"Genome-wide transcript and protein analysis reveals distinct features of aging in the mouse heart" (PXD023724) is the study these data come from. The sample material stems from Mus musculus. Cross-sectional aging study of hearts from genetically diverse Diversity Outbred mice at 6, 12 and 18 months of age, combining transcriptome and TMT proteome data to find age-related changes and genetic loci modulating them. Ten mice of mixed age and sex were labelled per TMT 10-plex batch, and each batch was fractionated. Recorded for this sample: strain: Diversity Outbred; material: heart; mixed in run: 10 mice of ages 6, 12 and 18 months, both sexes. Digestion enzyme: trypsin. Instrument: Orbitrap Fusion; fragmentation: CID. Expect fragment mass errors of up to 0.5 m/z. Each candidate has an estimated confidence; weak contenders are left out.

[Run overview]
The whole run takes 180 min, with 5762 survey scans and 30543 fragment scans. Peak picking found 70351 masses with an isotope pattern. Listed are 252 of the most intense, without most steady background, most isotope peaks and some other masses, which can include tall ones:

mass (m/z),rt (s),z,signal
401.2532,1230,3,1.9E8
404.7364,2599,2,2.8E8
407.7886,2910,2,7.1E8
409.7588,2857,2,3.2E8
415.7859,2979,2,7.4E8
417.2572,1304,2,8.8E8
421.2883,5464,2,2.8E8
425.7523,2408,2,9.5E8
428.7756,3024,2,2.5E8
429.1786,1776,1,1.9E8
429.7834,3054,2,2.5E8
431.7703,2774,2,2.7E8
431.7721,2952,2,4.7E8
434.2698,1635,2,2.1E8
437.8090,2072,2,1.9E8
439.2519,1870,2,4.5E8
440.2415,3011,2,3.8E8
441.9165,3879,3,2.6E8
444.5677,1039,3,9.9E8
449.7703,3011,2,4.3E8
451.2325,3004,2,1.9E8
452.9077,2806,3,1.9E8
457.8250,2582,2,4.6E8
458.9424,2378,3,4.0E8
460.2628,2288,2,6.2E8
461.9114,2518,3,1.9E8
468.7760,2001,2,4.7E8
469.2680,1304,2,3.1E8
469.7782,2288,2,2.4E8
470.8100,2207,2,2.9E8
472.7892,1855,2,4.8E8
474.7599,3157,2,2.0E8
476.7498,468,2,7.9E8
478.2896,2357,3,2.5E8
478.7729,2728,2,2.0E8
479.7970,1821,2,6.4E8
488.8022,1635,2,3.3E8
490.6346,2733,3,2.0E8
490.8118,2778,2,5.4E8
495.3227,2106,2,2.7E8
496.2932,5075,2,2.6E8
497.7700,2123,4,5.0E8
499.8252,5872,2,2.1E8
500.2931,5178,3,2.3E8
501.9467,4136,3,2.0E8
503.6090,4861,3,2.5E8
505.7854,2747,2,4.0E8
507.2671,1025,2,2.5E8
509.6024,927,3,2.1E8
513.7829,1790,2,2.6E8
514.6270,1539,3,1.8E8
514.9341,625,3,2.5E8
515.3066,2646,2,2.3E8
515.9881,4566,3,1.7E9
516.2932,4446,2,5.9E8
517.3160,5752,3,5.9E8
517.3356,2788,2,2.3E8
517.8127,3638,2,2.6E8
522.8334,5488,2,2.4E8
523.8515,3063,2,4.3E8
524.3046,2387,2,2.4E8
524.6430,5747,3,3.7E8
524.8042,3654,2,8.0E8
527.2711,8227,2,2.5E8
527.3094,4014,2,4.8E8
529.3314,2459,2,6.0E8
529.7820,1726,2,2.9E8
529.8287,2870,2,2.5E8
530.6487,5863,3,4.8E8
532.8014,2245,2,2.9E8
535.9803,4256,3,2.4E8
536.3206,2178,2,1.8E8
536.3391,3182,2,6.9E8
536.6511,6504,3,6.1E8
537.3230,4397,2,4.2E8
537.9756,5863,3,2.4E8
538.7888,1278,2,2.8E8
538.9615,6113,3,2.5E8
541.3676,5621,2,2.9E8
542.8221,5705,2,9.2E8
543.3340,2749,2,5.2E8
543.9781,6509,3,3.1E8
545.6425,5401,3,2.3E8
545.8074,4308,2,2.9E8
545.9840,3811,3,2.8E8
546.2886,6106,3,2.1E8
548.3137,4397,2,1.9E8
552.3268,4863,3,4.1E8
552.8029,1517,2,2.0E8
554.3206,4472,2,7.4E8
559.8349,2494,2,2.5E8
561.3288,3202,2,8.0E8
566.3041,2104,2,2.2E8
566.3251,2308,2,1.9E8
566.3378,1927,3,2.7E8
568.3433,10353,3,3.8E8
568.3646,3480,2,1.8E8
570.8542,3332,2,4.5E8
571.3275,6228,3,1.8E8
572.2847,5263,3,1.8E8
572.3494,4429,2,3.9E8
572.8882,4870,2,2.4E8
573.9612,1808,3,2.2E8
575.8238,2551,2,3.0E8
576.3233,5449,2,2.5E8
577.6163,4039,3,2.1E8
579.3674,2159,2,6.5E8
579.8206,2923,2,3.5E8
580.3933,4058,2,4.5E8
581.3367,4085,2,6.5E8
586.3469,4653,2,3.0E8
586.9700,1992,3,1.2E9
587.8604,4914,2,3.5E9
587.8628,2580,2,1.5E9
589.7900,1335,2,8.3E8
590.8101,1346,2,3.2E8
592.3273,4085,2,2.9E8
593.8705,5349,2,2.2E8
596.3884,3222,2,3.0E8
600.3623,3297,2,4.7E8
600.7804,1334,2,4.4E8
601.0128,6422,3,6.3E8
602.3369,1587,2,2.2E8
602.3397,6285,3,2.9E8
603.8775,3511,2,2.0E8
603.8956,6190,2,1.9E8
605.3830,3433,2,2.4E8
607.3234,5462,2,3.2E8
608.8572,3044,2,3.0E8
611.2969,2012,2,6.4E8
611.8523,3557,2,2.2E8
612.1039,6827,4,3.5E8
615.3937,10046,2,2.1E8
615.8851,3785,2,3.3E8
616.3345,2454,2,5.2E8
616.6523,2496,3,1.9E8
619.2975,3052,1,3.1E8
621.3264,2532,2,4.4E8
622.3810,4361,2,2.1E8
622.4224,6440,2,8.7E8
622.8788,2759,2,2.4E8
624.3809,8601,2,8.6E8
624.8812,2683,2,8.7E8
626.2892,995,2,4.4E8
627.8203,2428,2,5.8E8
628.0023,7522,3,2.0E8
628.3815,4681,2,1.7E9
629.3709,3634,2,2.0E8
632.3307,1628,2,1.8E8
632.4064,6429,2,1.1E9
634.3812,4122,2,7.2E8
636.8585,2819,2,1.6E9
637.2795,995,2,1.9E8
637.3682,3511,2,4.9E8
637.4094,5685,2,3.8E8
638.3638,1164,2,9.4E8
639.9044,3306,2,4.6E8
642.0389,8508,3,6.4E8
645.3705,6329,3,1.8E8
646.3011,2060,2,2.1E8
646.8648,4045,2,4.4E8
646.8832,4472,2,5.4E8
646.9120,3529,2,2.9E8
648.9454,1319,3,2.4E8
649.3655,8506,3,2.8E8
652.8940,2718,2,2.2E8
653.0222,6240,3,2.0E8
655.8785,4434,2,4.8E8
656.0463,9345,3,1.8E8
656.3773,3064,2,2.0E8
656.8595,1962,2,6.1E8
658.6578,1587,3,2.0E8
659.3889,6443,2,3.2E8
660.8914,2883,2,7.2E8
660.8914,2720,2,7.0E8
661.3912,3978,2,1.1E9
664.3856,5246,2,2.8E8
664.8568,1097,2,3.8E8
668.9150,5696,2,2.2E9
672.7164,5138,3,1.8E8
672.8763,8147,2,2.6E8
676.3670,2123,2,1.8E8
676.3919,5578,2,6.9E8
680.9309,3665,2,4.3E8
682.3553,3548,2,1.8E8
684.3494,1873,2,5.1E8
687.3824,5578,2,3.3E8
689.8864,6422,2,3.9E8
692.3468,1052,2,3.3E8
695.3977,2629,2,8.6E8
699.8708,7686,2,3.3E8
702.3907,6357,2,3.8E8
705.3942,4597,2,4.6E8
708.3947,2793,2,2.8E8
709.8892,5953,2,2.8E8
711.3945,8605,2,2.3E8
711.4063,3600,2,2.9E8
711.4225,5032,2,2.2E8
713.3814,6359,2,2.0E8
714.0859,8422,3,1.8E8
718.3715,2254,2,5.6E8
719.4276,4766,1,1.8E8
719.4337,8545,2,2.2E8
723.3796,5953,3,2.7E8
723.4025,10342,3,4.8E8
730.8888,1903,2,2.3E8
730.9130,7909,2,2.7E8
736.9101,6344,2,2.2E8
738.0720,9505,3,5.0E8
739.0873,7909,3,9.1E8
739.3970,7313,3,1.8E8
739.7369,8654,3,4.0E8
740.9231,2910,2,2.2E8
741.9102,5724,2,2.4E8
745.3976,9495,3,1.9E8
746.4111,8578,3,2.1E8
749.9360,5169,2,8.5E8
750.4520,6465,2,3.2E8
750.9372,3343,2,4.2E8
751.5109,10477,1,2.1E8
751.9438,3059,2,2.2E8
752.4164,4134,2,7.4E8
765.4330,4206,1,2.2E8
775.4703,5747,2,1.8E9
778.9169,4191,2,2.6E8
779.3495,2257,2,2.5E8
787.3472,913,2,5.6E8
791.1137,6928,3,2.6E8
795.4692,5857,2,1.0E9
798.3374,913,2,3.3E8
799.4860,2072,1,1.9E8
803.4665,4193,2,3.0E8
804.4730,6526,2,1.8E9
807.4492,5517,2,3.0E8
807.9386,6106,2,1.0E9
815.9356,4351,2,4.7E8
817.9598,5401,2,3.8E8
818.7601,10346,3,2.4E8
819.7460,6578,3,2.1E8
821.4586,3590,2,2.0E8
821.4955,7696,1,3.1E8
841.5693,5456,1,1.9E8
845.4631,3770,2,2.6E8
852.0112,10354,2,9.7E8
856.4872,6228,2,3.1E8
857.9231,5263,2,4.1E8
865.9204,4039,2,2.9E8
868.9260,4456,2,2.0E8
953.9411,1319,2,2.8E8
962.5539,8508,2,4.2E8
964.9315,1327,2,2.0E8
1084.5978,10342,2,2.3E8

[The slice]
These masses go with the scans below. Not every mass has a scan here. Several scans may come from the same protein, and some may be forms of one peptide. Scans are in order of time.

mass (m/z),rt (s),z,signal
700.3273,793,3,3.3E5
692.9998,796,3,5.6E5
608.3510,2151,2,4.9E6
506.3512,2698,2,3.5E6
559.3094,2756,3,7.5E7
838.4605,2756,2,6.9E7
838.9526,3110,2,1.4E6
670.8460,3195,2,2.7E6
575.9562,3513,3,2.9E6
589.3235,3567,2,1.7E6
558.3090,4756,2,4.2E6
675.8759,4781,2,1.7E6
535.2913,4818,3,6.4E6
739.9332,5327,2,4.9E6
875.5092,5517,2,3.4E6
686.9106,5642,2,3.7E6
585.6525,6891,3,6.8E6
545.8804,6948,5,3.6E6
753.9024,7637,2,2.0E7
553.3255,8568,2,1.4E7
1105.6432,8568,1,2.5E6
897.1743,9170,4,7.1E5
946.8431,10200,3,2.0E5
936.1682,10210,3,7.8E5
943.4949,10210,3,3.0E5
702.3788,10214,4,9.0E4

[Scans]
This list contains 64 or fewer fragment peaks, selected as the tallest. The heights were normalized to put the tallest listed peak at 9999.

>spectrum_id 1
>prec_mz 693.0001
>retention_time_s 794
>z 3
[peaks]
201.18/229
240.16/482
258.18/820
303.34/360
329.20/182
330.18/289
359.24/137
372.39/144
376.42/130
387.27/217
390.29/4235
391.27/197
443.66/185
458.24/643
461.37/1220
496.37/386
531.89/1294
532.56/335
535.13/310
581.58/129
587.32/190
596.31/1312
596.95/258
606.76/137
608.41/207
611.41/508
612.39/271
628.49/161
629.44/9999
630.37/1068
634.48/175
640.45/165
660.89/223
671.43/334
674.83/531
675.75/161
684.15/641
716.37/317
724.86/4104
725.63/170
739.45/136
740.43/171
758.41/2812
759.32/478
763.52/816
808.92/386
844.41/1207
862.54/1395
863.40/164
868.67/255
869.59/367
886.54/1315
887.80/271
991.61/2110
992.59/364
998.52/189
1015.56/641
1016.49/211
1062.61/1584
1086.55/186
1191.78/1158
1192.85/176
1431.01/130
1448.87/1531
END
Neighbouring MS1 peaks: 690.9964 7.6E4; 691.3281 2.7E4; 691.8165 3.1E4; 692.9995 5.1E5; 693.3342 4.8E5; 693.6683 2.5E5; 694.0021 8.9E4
Peak annotations: 303.34 is y2 +QR; 390.29 is y3 +S; 461.37 is y4 +A; 629.44 is y6 +PA; 758.41 is y7 +E; 886.54 is y8 +Q; 1015.56 is y9 +E; 608.41 is y11^2+ +EA; 763.52 is b5; 862.54 is b6 +V; 991.61 is b7 +E; 496.37 is b7^2+; 1062.61 is b8 +A; 531.89 is b8^2+; 1191.78 is b9 +E; 596.31 is b9^2+; 1448.87 is b11 +QE; 724.86 is b11^2+; 808.92 is b13^2+ +PA; 844.41 is b14^2+ +A; 611.41 is y6-18; 869.59 is y8-17; 391.27 is y3 isotope; 630.37 is y6 isotope; 759.32 is y7 isotope; 863.40 is b6 isotope; 992.59 is b7 isotope; 1016.49 is y9 isotope; 1192.85 is b9 isotope
Putative IDs:
  [TMT6plex]-ESTSEVEAEQEPAASQR (99%)

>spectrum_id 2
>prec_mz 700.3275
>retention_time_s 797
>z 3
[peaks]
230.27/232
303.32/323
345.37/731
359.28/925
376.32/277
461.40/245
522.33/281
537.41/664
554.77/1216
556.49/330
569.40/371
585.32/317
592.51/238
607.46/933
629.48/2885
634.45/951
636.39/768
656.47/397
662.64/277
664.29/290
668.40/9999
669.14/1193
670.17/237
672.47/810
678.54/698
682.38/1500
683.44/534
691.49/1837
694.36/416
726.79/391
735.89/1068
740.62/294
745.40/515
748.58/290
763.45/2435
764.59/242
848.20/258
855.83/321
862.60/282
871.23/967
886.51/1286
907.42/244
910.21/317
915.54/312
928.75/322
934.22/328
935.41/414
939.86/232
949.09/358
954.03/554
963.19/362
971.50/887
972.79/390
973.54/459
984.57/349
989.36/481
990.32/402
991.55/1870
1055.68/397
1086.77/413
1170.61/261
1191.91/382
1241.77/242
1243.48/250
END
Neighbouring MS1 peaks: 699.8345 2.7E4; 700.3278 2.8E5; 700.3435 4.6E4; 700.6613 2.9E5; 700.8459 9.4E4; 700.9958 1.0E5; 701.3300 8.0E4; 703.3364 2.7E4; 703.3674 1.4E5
Against scan 1, the neutral mass is about 21.98 Da heavier. The peaks in common include that scan's b5, b6, b7, y2, y4 and y6. Moved by the same mass, divided by the ion's charge: that scan's b11^2+ to 735.89.
Peak annotations: 303.32 is y2 +QR; 461.40 is y4 +AS; 629.48 is y6 +PA; 554.77 is y10^2+; 668.40 is y12^2+ +VE; 871.23 is y16^2+; 359.28 is b1 +[TMT6plex]-E; 634.45 is b4 +STS; 763.45 is b5 +E; 862.60 is b6 +V; 991.55 is b7 +E; 735.89 is b11^2+; 963.19 is b16^2+; 745.40 is b5-18; 973.54 is b7-18; 954.03 is b16-18^2+; 764.59 is b5 isotope
Putative IDs:
  [TMT6plex]-ESTSEVEAEQEPAASQR + a sodium ion in place of a proton (+21.982 Da) (site open) (90%)

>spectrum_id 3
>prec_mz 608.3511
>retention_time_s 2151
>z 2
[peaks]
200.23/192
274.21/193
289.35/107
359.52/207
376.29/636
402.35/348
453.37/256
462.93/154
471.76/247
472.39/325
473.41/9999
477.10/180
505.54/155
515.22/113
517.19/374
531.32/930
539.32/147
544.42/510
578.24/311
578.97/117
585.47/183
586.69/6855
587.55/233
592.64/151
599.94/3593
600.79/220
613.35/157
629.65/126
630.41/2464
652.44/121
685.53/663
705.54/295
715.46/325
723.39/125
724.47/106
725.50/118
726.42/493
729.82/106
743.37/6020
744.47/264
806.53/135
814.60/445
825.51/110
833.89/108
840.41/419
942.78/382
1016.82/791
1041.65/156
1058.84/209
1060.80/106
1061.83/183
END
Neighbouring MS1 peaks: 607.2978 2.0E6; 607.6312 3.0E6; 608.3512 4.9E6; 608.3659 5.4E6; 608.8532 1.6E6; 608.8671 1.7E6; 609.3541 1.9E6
Peak annotations: 376.29 is y1 +K[TMT6plex]; 473.41 is y2 +P; 586.69 is y3 +L; 685.53 is y4 +V; 814.60 is y5 +E; 942.78 is y6 +Q; 402.35 is b3 +IC[Carbamidomethyl]Q; 531.32 is b4 +E; 630.41 is b5 +V; 743.37 is b6 +L; 840.41 is b7 +P; 726.42 is b6-17; 715.46 is a6; 587.55 is y3 isotope; 744.47 is b6 isotope
Putative IDs:
  IC[Carbamidomethyl]QEVLPK[TMT6plex] (99%)

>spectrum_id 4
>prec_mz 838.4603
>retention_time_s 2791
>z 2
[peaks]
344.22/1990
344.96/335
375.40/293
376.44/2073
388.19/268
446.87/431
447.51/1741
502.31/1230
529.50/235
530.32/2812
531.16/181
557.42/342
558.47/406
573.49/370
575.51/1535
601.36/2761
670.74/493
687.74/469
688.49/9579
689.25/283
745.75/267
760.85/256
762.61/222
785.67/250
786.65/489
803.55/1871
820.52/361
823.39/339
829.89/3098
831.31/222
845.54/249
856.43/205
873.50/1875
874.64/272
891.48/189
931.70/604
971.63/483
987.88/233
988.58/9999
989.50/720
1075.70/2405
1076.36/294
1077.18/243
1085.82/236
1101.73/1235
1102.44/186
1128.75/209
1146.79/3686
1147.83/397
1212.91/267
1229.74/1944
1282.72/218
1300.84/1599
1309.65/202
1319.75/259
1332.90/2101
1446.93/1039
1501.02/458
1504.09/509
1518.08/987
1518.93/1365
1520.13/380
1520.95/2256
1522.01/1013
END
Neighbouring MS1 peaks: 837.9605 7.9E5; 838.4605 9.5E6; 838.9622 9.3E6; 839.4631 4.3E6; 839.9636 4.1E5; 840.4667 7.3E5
Peak annotations: 376.44 is y1 +K[TMT6plex]; 447.51 is y2 +A; 575.51 is y3 +Q; 803.55 is y5 +DL; 931.70 is y6 +Q; 1075.70 is y8 +SG; 1146.79 is y9 +A; 1332.90 is y10 +W; 344.22 is b1 +[TMT6plex]-N; 530.32 is b2 +W; 601.36 is b3 +A; 873.50 is b6 +SGQ; 1101.73 is b8 +DL; 1229.74 is b9 +Q; 1300.84 is b10 +A; 557.42 is y3-18; 558.47 is y3-17; 785.67 is y5-18; 786.65 is y5-17; 1128.75 is y9-18; 856.43 is b6-17; 1282.72 is b10-18; 502.31 is a2; 573.49 is a3; 845.54 is a6; 688.49 is b4 or y4; 988.58 is y7 or b7; 829.89 is prec-18^2+; 531.16 is b2 isotope; 874.64 is b6 isotope; 1147.83 is y9 isotope
Putative IDs:
  [TMT6plex]-NWASGQDLQAK[TMT6plex] (99%)

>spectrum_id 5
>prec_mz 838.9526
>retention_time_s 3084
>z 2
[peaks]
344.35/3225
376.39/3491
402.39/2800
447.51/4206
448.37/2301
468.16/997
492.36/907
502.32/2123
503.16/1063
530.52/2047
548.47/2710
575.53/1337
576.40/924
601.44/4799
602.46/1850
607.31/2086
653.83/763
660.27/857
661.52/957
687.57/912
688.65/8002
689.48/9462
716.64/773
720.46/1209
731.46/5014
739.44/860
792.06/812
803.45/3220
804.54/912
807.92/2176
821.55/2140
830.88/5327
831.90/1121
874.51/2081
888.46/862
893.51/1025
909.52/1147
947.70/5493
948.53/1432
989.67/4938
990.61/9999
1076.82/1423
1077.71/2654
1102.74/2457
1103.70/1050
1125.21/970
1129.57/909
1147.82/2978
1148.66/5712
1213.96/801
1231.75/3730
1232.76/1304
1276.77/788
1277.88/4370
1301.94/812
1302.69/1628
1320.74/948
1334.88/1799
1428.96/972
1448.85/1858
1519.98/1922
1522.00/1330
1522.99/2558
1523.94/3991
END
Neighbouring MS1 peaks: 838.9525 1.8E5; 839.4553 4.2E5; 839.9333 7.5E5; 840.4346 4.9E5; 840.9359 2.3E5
Against scan 4, the neutral mass is about 0.98 Da heavier. Shared peaks include that scan's b1, b2, b3, y1, y2 and y3.
Peak annotations: 376.39 is y1 +K[TMT6plex]; 447.51 is y2 +A; 575.53 is y3 +Q; 688.65 is y4 +L; 402.39 is y5^2+ +D; 1076.82 is y8 +SGQ[Deamidated]; 1147.82 is y9 +A; 344.35 is b1 +[TMT6plex]-N; 530.52 is b2 +W; 601.44 is b3 +A; 874.51 is b6 +SGQ[Deamidated]; 1102.74 is b8 +DL; 1301.94 is b10 +QA; 989.67 is y7 or b7; 602.46 is b3 isotope; 1103.70 is b8 isotope
Putative IDs:
  [TMT6plex]-NWASGQ[Deamidated]DLQAK[TMT6plex] (70%)
  another sequence or form (30%)

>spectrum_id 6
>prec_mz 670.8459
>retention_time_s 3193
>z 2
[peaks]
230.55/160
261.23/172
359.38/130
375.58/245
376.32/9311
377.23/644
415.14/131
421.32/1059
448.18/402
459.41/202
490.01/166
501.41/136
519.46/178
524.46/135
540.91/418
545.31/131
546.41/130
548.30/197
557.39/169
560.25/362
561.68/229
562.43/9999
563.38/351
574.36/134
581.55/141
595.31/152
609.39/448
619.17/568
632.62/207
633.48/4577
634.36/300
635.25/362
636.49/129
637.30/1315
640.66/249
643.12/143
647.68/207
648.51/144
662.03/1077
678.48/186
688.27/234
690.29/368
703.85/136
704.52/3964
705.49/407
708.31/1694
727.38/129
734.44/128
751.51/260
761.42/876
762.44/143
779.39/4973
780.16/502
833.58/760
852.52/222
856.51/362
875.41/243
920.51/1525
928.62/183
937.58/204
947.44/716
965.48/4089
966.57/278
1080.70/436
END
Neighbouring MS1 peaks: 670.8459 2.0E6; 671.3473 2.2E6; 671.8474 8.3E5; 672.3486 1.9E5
Peak annotations: 376.32 is y1 +K[TMT6plex]; 562.43 is y2 +W; 633.48 is y3 +A; 704.52 is y4 +A; 833.58 is y5 +E; 920.51 is y6 +S; 1080.70 is y7 +C[Carbamidomethyl]; 540.91 is y7^2+; 421.32 is b3 +IFC[Carbamidomethyl]; 637.30 is b5 +SE; 708.31 is b6 +A; 779.39 is b7 +A; 965.48 is b8 +W; 690.29 is b6-18; 761.42 is b7-18; 947.44 is b8-18; 609.39 is a5; 751.51 is a7; 937.58 is a8; 662.03 is prec-18^2+; 377.23 is y1 isotope; 563.38 is y2 isotope; 634.36 is y3 isotope; 705.49 is y4 isotope; 762.44 is b7-18 isotope; 966.57 is b8 isotope
Putative IDs:
  IFC[Carbamidomethyl]SEAAWK[TMT6plex] (99%)

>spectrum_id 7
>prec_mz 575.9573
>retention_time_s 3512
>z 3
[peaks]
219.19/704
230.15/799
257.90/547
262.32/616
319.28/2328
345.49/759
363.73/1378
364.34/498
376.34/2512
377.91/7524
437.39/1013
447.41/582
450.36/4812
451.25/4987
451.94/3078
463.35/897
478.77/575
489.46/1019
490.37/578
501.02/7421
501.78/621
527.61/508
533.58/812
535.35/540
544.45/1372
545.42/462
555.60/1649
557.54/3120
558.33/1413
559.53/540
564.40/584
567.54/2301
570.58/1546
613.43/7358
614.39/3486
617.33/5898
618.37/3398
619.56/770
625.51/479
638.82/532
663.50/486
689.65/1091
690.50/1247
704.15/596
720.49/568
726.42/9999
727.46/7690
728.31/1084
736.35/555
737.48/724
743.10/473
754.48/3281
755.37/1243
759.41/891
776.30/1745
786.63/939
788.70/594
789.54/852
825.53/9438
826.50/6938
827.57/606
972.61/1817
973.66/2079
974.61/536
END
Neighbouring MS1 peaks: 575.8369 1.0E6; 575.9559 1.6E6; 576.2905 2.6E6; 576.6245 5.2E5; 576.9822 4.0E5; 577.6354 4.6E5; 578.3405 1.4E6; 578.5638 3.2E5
Peak annotations: 262.32 is y2 +SR; 319.28 is y3 +G; 450.36 is y4 +M; 613.43 is y5 +Y; 726.42 is y6 +L; 363.73 is y6^2+; 825.53 is y7 +V; 972.61 is y8 +F; 555.60 is y9^2+ +H; 617.33 is b4; 754.48 is b5 +H; 377.91 is b5^2+; 451.25 is b6^2+ +F; 501.02 is b7^2+ +V; 557.54 is b8^2+ +L; 776.30 is b12^2+; 737.48 is b5-17; 614.39 is y5 isotope; 755.37 is b5 isotope
Putative IDs:
  [TMT6plex]-NTGDHFVLYMGSR (99%)

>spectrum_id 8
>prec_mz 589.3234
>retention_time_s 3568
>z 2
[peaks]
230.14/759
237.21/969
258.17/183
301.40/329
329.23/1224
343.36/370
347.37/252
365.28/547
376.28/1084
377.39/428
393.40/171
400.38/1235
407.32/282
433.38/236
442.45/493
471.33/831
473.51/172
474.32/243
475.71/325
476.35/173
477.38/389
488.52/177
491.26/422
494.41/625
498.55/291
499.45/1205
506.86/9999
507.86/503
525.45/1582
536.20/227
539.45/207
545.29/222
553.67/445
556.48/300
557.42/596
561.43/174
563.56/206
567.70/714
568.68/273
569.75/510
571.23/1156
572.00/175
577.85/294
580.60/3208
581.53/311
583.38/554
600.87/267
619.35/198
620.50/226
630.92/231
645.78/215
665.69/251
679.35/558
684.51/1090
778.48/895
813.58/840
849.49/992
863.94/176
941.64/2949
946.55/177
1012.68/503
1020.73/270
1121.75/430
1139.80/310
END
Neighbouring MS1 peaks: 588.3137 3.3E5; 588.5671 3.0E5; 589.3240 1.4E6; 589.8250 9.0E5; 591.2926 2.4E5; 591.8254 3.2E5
Peak annotations: 237.21 is y2 +AF; 365.28 is y3 +Q; 494.41 is y4 +E; 679.35 is y6 +GQ; 778.48 is y7 +V; 849.49 is y8 +A; 329.23 is b1 +[TMT6plex]-V; 400.38 is b2 +A; 499.45 is b3 +V; 556.48 is b4 +G; 684.51 is b5 +Q; 813.58 is b6 +E; 941.64 is b7 +Q; 1012.68 is b8 +A; 476.35 is y4-18; 477.38 is y4-17; 301.40 is a1; 471.33 is a3; 580.60 is prec-18^2+
Putative IDs:
  [TMT6plex]-VAVGQEQAF (99%)

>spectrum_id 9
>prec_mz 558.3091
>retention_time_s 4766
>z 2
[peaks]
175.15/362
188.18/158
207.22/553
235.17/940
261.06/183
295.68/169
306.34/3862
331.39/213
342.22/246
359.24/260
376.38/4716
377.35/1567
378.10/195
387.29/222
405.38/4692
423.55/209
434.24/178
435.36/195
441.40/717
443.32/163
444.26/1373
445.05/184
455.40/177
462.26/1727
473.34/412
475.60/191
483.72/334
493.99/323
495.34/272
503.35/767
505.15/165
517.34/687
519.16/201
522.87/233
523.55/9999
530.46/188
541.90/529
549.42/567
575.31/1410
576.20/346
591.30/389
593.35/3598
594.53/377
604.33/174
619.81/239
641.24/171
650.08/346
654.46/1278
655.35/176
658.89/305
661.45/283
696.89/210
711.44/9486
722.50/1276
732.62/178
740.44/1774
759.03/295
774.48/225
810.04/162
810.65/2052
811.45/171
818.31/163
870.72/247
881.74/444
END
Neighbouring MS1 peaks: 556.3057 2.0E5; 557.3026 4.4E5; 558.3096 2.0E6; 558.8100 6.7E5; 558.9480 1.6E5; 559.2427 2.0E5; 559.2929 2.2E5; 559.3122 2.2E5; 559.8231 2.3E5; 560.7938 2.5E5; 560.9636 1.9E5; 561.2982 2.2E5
Peak annotations: 376.38 is y1 +K[TMT6plex]; 523.55 is y2 +F; 654.46 is y3 +M; 711.44 is y4 +G; 810.65 is y5 +V; 881.74 is y6 +A; 441.40 is y6^2+; 235.17 is b2 +SF; 306.34 is b3 +A; 405.38 is b4 +V; 462.26 is b5 +G; 593.35 is b6 +M; 740.44 is b7 +F; 387.29 is b4-18; 444.26 is b5-18; 575.31 is b6-18; 722.50 is b7-18; 207.22 is a2; 549.42 is prec-18^2+; 377.35 is y1 isotope; 576.20 is b6-18 isotope; 594.53 is b6 isotope; 655.35 is y3 isotope; 811.45 is y5 isotope
Putative IDs:
  SFAVGMFK[TMT6plex] (99%)

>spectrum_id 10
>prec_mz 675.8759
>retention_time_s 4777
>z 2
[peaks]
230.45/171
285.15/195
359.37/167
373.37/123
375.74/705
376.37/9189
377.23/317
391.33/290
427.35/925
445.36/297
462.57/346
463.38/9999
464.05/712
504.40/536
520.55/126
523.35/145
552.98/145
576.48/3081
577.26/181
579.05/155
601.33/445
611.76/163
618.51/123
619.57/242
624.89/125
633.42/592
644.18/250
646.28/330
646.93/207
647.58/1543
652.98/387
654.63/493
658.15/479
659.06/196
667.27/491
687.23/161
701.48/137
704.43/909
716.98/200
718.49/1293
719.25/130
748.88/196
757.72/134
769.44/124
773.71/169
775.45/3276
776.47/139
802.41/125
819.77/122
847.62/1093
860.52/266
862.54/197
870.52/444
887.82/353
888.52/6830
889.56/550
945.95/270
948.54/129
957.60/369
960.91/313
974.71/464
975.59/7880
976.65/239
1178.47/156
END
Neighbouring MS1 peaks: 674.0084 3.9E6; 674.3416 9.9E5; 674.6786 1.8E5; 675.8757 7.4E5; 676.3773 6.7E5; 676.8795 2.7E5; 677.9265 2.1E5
Peak annotations: 376.37 is y1 +K[TMT6plex]; 463.38 is y2 +S; 576.48 is y3 +I; 647.58 is y4 +A; 718.49 is y5 +A; 847.62 is y6 +E; 391.33 is b3 +DFQ; 504.40 is b4 +I; 633.42 is b5 +E; 704.43 is b6 +A; 775.45 is b7 +A; 888.52 is b8 +I; 975.59 is b9 +S; 445.36 is y2-18; 870.52 is b8-18; 957.60 is b9-18; 860.52 is a8; 377.23 is y1 isotope; 776.47 is b7 isotope; 889.56 is b8 isotope; 976.65 is b9 isotope
Putative IDs:
  DFQIEAAISK[TMT6plex] (99%)

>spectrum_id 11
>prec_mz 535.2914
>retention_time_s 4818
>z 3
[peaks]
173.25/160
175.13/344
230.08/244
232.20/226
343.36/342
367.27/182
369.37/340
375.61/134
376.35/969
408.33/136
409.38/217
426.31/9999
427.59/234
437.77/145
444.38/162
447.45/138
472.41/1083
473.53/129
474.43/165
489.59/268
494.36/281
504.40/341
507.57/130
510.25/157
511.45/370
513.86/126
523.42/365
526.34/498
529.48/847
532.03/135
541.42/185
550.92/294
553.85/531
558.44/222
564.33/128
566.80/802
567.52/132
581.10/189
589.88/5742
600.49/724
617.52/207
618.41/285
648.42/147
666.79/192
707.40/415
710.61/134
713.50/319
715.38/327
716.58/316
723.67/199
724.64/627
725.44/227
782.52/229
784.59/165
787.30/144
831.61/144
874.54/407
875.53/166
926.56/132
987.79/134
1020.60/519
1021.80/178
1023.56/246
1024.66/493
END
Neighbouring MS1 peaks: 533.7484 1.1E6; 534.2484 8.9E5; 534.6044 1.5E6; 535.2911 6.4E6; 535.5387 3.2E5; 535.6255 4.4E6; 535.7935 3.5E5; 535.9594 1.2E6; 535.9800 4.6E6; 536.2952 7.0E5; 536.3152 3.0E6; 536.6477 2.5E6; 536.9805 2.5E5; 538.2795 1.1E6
Peak annotations: 175.13 is y1 +R; 369.37 is y3 +PP; 426.31 is y4 +G; 566.80 is y11^2+; 343.36 is b1 +[TMT6plex]-L; 472.41 is b2 +E; 600.49 is b3 +Q; 713.50 is b4 +L; 589.88 is b9^2+; 618.41 is b10^2+ +G; 409.38 is y4-17; 874.54 is y9-17; 782.52 is b5-18; 1024.66 is b8-17; 529.48 is prec-18^3+; 473.53 is b2 isotope; 875.53 is y9-17 isotope
Putative IDs:
  [TMT6plex]-LEQLSAGLDGPPR, carrying a sodium ion in place of a proton (+21.982 Da) at an undetermined site (90%)

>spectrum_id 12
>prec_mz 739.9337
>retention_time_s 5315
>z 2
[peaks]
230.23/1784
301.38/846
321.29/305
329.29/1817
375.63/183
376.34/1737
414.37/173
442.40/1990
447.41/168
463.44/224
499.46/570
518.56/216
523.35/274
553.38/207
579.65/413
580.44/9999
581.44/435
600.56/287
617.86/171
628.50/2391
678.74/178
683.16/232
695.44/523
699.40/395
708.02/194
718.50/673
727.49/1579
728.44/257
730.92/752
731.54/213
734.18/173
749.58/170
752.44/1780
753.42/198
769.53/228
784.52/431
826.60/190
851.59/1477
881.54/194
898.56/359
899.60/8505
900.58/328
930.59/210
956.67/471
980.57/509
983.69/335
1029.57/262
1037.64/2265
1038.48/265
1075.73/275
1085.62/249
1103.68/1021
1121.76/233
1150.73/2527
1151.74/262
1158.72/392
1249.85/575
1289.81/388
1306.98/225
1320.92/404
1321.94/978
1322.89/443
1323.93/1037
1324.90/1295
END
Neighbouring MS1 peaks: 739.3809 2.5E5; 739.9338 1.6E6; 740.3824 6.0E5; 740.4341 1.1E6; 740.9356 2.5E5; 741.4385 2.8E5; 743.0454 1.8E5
Peak annotations: 376.34 is y1 +K[TMT6plex]; 523.35 is y2 +F; 580.44 is y3 +G; 695.44 is y4 +D; 752.44 is y5 +G; 851.59 is y6 +V; 980.57 is y7 +E; 1037.64 is y8 +G; 1150.73 is y9 +L; 329.29 is b1 +[TMT6plex]-V; 442.40 is b2 +L; 499.46 is b3 +G; 628.50 is b4 +E; 727.49 is b5 +V; 784.52 is b6 +G; 899.60 is b7 +D; 956.67 is b8 +G; 1103.68 is b9 +F; 881.54 is b7-18; 1085.62 is b9-18; 301.38 is a1; 414.37 is a2; 600.56 is a4; 1075.73 is a9; 581.44 is y3 isotope; 728.44 is b5 isotope; 753.42 is y5 isotope; 900.58 is b7 isotope; 1038.48 is y8 isotope; 1151.74 is y9 isotope
Putative IDs:
  [TMT6plex]-VLGEVGDGFK[TMT6plex] (99%)

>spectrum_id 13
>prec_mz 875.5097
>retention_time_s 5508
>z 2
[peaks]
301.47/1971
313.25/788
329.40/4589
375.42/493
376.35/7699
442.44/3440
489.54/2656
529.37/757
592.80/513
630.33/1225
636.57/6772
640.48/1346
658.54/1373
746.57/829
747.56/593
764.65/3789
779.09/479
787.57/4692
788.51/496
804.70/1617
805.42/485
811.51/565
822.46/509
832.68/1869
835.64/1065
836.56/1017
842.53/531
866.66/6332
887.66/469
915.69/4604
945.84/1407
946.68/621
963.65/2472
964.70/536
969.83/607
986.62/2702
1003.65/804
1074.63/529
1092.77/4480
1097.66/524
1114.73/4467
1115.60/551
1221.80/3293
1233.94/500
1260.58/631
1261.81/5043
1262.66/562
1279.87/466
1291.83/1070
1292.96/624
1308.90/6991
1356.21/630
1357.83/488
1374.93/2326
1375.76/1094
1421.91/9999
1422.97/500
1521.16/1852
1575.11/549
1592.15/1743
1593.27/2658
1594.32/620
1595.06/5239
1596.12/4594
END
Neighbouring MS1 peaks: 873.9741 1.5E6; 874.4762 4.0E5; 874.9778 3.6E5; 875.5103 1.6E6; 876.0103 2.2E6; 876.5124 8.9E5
Peak annotations: 376.35 is y1 +K[TMT6plex]; 489.54 is y2 +L; 636.57 is y3 +F; 764.65 is y4 +Q; 835.64 is y5 +A; 963.65 is y6 +Q; 1092.77 is y7 +E; 1221.80 is y8 +E; 1308.90 is y9 +S; 1421.91 is y10 +L; 329.40 is b1 +[TMT6plex]-V; 442.44 is b2 +L; 529.37 is b3 +S; 658.54 is b4 +E; 787.57 is b5 +E; 915.69 is b6 +Q; 986.62 is b7 +A; 1114.73 is b8 +Q; 1261.81 is b9 +F; 1374.93 is b10 +L; 746.57 is y4-18; 1074.63 is y7-18; 1291.83 is y9-17; 640.48 is b4-18; 1097.66 is b8-17; 1357.83 is b10-17; 301.47 is a1; 887.66 is a6; 866.66 is prec-18^2+; 788.51 is b5 isotope; 964.70 is y6 isotope; 1115.60 is b8 isotope; 1262.66 is b9 isotope; 1292.96 is y9-17 isotope; 1375.76 is b10 isotope; 1422.97 is y10 isotope
Putative IDs:
  [TMT6plex]-VLSEEQAQFLK[TMT6plex] (99%)

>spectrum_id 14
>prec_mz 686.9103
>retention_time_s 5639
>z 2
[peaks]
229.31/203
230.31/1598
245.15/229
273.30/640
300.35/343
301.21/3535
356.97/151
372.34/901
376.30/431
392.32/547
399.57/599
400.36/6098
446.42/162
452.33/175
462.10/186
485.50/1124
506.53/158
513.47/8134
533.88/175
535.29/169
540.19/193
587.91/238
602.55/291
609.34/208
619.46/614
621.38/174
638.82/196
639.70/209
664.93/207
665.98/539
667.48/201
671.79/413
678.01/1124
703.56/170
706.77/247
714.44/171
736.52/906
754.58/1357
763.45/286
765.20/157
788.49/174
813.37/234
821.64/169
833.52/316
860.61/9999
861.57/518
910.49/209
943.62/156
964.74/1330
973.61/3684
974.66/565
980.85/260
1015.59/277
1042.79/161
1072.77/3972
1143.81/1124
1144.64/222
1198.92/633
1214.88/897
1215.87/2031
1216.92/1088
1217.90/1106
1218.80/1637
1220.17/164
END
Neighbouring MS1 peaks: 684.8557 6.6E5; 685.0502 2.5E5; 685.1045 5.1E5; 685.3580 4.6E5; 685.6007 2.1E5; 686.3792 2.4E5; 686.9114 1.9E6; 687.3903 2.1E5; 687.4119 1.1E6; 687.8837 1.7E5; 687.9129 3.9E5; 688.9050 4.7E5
Peak annotations: 619.46 is y5; 763.45 is y7 +GS; 860.61 is y8 +P; 973.61 is y9 +L; 1072.77 is y10 +V; 301.21 is b1 +[TMT6plex]-A; 400.36 is b2 +V; 513.47 is b3 +L; 667.48 is b5 +PG; 754.58 is b6 +S; 964.74 is b8 +PI; 1198.92 is b10 +FS; 245.15 is y2-17; 392.32 is y3-17; 602.55 is y5-17; 736.52 is b6-18; 833.52 is b7-18; 273.30 is a1; 372.34 is a2; 485.50 is a3; 678.01 is prec-18^2+; 861.57 is y8 isotope; 974.66 is y9 isotope
Putative IDs:
  [TMT6plex]-AVLPGSPIFSR (99%)

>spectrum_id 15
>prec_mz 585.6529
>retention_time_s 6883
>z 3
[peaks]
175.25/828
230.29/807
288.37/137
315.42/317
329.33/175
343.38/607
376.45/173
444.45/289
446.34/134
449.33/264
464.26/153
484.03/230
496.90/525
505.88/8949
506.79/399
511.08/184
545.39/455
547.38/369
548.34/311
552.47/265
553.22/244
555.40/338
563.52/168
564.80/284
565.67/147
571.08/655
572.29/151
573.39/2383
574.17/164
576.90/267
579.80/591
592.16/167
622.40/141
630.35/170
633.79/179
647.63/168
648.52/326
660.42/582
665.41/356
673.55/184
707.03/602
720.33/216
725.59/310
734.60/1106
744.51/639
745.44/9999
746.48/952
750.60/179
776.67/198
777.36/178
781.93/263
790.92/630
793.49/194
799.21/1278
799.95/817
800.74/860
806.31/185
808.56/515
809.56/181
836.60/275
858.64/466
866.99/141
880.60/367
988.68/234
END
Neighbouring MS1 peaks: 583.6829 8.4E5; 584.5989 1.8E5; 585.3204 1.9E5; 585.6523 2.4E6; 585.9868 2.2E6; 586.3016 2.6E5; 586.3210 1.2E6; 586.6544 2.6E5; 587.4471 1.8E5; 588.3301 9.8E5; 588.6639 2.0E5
Peak annotations: no assignments
Putative IDs: no peptide assigned

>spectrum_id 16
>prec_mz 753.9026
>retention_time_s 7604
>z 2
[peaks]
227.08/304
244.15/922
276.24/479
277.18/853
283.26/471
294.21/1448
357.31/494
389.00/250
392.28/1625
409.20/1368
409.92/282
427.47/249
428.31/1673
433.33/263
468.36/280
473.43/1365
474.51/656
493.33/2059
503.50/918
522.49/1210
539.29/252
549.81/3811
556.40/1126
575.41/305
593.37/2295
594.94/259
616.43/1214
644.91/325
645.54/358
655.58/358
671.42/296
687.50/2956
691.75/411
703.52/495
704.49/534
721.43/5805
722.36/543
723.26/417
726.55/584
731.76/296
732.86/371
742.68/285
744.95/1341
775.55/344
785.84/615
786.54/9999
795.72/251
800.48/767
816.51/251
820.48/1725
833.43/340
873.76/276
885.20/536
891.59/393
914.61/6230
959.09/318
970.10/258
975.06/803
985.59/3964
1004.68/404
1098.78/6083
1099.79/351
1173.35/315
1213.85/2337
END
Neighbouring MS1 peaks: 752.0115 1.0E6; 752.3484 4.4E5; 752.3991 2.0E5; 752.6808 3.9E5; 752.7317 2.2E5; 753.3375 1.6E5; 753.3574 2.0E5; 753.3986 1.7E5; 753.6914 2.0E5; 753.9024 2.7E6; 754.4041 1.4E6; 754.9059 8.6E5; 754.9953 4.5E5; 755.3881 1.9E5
Peak annotations: 294.21 is y2 +QF; 409.20 is y3 +D; 522.49 is y4 +L; 593.37 is y5 +A; 721.43 is y6 +Q; 820.48 is y7 +V; 891.59 is y8 +A; 1004.68 is y9 +L; 503.50 is b3 +[TMT6plex]-SGE; 616.43 is b4 +L; 687.50 is b5 +A; 786.54 is b6 +V; 914.61 is b7 +Q; 985.59 is b8 +A; 1098.78 is b9 +L; 1213.85 is b10 +D; 276.24 is y2-18; 277.18 is y2-17; 392.28 is y3-17; 575.41 is y5-18; 704.49 is y6-17; 357.31 is b2-17; 744.95 is prec-18^2+; 722.36 is y6 isotope; 1099.79 is b9 isotope
Putative IDs:
  [TMT6plex]-SGELAVQALDQF (99%)

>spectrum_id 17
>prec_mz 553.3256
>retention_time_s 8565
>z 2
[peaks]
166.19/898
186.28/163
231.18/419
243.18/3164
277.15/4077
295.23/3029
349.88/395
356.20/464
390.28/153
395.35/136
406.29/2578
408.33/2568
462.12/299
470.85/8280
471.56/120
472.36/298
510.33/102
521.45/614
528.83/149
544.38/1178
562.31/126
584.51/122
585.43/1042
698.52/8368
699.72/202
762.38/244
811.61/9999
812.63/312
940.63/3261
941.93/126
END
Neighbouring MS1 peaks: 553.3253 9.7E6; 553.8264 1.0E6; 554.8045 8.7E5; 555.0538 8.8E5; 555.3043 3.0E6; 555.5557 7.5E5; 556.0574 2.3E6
Peak annotations: 166.19 is y1 +F; 295.23 is y2 +E; 408.33 is y3 +L; 521.45 is y4 +L; 762.38 is y6 +QL; 472.36 is b2 +[TMT6plex]-NQ; 585.43 is b3 +L; 698.52 is b4 +L; 811.61 is b5 +L; 940.63 is b6 +E; 390.28 is y3-18; 544.38 is prec-18^2+; 812.63 is b5 isotope
Putative IDs:
  [TMT6plex]-NQLLLEF (99%)

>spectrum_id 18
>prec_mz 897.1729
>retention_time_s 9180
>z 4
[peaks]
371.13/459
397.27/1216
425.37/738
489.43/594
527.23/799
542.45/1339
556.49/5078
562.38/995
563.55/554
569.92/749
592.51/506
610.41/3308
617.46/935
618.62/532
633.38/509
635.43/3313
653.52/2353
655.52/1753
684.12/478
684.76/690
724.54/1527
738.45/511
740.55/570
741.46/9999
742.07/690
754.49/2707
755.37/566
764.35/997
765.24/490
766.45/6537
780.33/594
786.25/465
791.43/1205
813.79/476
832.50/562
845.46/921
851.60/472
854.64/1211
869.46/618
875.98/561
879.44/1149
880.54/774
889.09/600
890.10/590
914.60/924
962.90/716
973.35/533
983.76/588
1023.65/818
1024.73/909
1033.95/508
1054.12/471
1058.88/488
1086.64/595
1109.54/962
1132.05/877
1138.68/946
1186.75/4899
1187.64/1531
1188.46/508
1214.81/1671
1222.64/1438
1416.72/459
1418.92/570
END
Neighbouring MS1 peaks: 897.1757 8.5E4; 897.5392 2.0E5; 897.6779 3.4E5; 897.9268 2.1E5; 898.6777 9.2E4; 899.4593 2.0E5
Peak annotations: 1023.65 is y9; 1138.68 is y10 +D; 569.92 is y10^2+; 1109.54 is y18^2+; 1186.75 is y20^2+ +PG; 1416.72 is y24^2+; 542.45 is b4; 655.52 is b5 +L; 754.49 is b6 +V; 983.76 is b8 +DN; 1214.81 is b10 +C[Carbamidomethyl]A; 741.46 is b13^2+ +PGL; 851.60 is b7-18; 755.37 is b6 isotope
Putative IDs:
  [TMT6plex]-ALGALVDNC[Carbamidomethyl]APGLC[Carbamidomethyl]PDWEAWDPNQPVQNAR and a sodium ion in place of a proton (+21.982 Da), position not fixed by the fragments (40%)
  another sequence or form (60%)

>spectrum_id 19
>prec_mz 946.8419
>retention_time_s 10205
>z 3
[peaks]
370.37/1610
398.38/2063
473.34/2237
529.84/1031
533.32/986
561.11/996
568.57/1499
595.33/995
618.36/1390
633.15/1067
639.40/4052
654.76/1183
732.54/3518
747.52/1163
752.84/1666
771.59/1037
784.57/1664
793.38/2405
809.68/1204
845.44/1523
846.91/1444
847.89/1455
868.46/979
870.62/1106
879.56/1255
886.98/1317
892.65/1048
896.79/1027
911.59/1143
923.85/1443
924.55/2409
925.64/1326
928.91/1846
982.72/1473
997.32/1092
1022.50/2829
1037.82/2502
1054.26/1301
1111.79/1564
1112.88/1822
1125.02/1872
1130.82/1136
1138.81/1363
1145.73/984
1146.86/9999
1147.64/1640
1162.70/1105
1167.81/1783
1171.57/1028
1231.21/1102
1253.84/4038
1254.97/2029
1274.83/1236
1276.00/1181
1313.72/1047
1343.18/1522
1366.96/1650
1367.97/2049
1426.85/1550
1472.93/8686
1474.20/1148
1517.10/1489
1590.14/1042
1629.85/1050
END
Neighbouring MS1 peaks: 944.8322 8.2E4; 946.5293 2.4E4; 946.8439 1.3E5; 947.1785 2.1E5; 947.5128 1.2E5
Peak annotations: 533.32 is y5; 732.54 is y7 +QA; 845.44 is y8 +I; 982.72 is y9 +H; 1111.79 is y10 +E; 1274.83 is y11 +Y; 1472.93 is y13 +PT; 398.38 is b2 +[TMT6plex]-PA; 568.57 is b4 +VA; 809.68 is b7 +ALG; 924.55 is b8 +D; 1037.82 is b9 +L; 1138.81 is b10 +T; 1253.84 is b11 +D; 1366.96 is b12 +L; 1054.26 is b18^2+; 370.37 is a2; 639.40 is b5 or y17^3+; 925.64 is b8 isotope; 1254.97 is b11 isotope; 1276.00 is y11 isotope
Putative IDs:
  [TMT6plex]-PAVAALGDLTDLPTYEHIQAALSSR (99%)

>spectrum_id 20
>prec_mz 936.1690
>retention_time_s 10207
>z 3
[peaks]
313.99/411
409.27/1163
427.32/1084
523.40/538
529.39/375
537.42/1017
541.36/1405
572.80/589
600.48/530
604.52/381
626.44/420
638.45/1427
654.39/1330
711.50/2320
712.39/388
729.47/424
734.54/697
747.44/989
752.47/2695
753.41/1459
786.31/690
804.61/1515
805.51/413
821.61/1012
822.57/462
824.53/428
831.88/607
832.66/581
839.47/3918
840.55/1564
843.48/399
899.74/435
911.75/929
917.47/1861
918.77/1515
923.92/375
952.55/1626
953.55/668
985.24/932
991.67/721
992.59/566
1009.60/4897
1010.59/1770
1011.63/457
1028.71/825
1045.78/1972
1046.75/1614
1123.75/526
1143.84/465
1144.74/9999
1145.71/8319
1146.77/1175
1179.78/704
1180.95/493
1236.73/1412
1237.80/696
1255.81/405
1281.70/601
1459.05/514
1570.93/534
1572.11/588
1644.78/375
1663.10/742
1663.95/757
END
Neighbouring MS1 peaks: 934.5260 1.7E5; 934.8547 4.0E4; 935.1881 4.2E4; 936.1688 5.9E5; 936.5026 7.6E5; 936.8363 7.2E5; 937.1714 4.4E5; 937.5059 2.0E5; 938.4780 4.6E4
Peak annotations: 409.27 is y3 +YAR; 537.42 is y4 +Q; 638.45 is y5 +T; 752.47 is y6 +N; 839.47 is y7 +S; 952.55 is y8 +L; 1009.60 is y9 +G; 1179.78 is y11 +GL; 1236.73 is y12 +G; 831.88 is y16^2+; 529.39 is b3 +[TMT6plex]-ELG; 600.48 is b4 +A; 747.44 is b5 +F; 804.61 is b6 +G; 917.47 is b7 +L; 1045.78 is b8 +Q; 1144.74 is b9 +V; 1570.93 is b13; 734.54 is y6-18; 991.67 is y9-18; 753.41 is y6 isotope; 840.55 is y7 isotope; 953.55 is y8 isotope; 1010.59 is y9 isotope; 1046.75 is b8 isotope; 1145.71 is b9 isotope; 1180.95 is y11 isotope; 1237.80 is y12 isotope; 1572.11 is b13 isotope
Putative IDs:
  [TMT6plex]-ELGAFGLQVPSELGGLGLSNTQYAR (99%)

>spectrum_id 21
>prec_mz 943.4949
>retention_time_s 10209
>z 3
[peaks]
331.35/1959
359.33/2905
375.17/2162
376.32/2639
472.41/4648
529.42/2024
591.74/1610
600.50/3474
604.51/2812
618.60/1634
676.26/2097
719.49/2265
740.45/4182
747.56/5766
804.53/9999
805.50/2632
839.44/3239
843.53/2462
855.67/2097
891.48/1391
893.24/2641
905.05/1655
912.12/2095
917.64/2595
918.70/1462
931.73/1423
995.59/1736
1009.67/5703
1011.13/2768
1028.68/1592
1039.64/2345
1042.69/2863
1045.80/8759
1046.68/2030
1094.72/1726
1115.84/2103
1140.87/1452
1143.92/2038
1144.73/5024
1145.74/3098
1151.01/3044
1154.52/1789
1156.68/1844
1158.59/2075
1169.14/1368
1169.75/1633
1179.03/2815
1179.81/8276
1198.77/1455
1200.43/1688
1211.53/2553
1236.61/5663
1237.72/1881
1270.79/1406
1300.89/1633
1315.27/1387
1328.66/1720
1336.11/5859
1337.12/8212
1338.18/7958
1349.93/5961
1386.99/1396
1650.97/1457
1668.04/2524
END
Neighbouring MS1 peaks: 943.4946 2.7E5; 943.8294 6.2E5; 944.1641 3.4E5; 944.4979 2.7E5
Against scan 20, this peptide measures about 21.98 Da heavier. Shared peaks include scan 20's b6, b7, b8, b9, y7, y9, y11 and y12.
Peak annotations: 839.44 is y7; 1009.67 is y9 +GL; 1179.81 is y11 +GL; 1236.61 is y12 +G; 1349.93 is y13 +L; 1151.01 is y22^2+; 1179.03 is y23^2+ +G; 359.33 is b1 +[TMT6plex]-E; 472.41 is b2 +L; 529.42 is b3 +G; 600.50 is b4 +A; 747.56 is b5 +F; 804.53 is b6 +G; 917.64 is b7 +L; 1045.80 is b8 +Q; 1144.73 is b9 +V; 740.45 is b12^2+ +PSE[Cation:Na]; 995.59 is b18^2+; 1028.68 is b8-17; 331.35 is a1; 1300.89 is a11; 805.50 is b6 isotope; 918.70 is b7 isotope; 1046.68 is b8 isotope; 1145.74 is b9 isotope; 1237.72 is y12 isotope
Putative IDs:
  [TMT6plex]-ELGAFGLQVPSELGGLGLSNTQYAR and a sodium ion in place of a proton (+21.982 Da), position not fixed by the fragments (90%)

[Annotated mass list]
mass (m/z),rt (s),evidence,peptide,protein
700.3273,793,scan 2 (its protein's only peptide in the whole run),[TMT6plex]-ESTSEVEAEQEPAASQR + a sodium ion in place of a proton (+21.982 Da) (site open),Tmem117 (rests on one peptide)
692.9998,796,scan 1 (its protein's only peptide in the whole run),[TMT6plex]-ESTSEVEAEQEPAASQR,Tmem117 (rests on one peptide)
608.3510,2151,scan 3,IC[Carbamidomethyl]QEVLPK[TMT6plex],Nipsnap2
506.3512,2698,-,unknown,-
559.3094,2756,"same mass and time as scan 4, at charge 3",[TMT6plex]-NWASGQDLQAK[TMT6plex],Ndufa7
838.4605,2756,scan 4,[TMT6plex]-NWASGQDLQAK[TMT6plex],Ndufa7
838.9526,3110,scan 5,[TMT6plex]-NWASGQ[Deamidated]DLQAK[TMT6plex] (uncertain),"Ndufa7, if the peptide is right"
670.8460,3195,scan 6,IFC[Carbamidomethyl]SEAAWK[TMT6plex],Acadvl
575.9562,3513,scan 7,[TMT6plex]-NTGDHFVLYMGSR,Lama5
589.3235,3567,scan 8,[TMT6plex]-VAVGQEQAF,Flnc
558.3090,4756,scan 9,SFAVGMFK[TMT6plex],Acadvl
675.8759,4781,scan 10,DFQIEAAISK[TMT6plex],Acadvl
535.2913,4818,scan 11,[TMT6plex]-LEQLSAGLDGPPR + a sodium ion in place of a proton (+21.982 Da) (site open),Cap2
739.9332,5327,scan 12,[TMT6plex]-VLGEVGDGFK[TMT6plex],Acadvl
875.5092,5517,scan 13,[TMT6plex]-VLSEEQAQFLK[TMT6plex],Acadvl
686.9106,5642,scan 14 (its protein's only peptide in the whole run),[TMT6plex]-AVLPGSPIFSR,Ppp1r13l (rests on one peptide)
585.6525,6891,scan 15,unknown,-
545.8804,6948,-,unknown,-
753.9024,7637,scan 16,[TMT6plex]-SGELAVQALDQF,Acadvl
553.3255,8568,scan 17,[TMT6plex]-NQLLLEF,Nipsnap2 (or a close relative)
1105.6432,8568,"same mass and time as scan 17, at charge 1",[TMT6plex]-NQLLLEF,Nipsnap2 (or a close relative)
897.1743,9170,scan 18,"[TMT6plex]-ALGALVDNC[Carbamidomethyl]APGLC[Carbamidomethyl]PDWEAWDPNQPVQNAR and a sodium ion in place of a proton (+21.982 Da), position not fixed by the fragments (only a guess)","Flnc, if the peptide is right"
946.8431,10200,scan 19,[TMT6plex]-PAVAALGDLTDLPTYEHIQAALSSR,Pmpca
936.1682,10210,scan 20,[TMT6plex]-ELGAFGLQVPSELGGLGLSNTQYAR,Acadvl
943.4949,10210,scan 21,"[TMT6plex]-ELGAFGLQVPSELGGLGLSNTQYAR, carrying a sodium ion in place of a proton (+21.982 Da) at an undetermined site",Acadvl
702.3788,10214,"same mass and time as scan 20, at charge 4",[TMT6plex]-ELGAFGLQVPSELGGLGLSNTQYAR,Acadvl

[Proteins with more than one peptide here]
- Scans 3 and 17: 2 peptides of Protein NipSnap homolog 2 (Nipsnap2, O55126). These scans cover residues 87-94 and 161-167 of its 281 residues. 1 of the peptides could also come from a close relative.
- Scans 6, 9, 10, 12, 13, 16, 20 and 21: 7 peptides of Very long-chain specific acyl-CoA dehydrogenase, mitochondrial (Acadvl, P50544). These scans cover residues 73-80, 94-104, 139-163, 323-332, 411-429 and 533-544 of its 656 residues.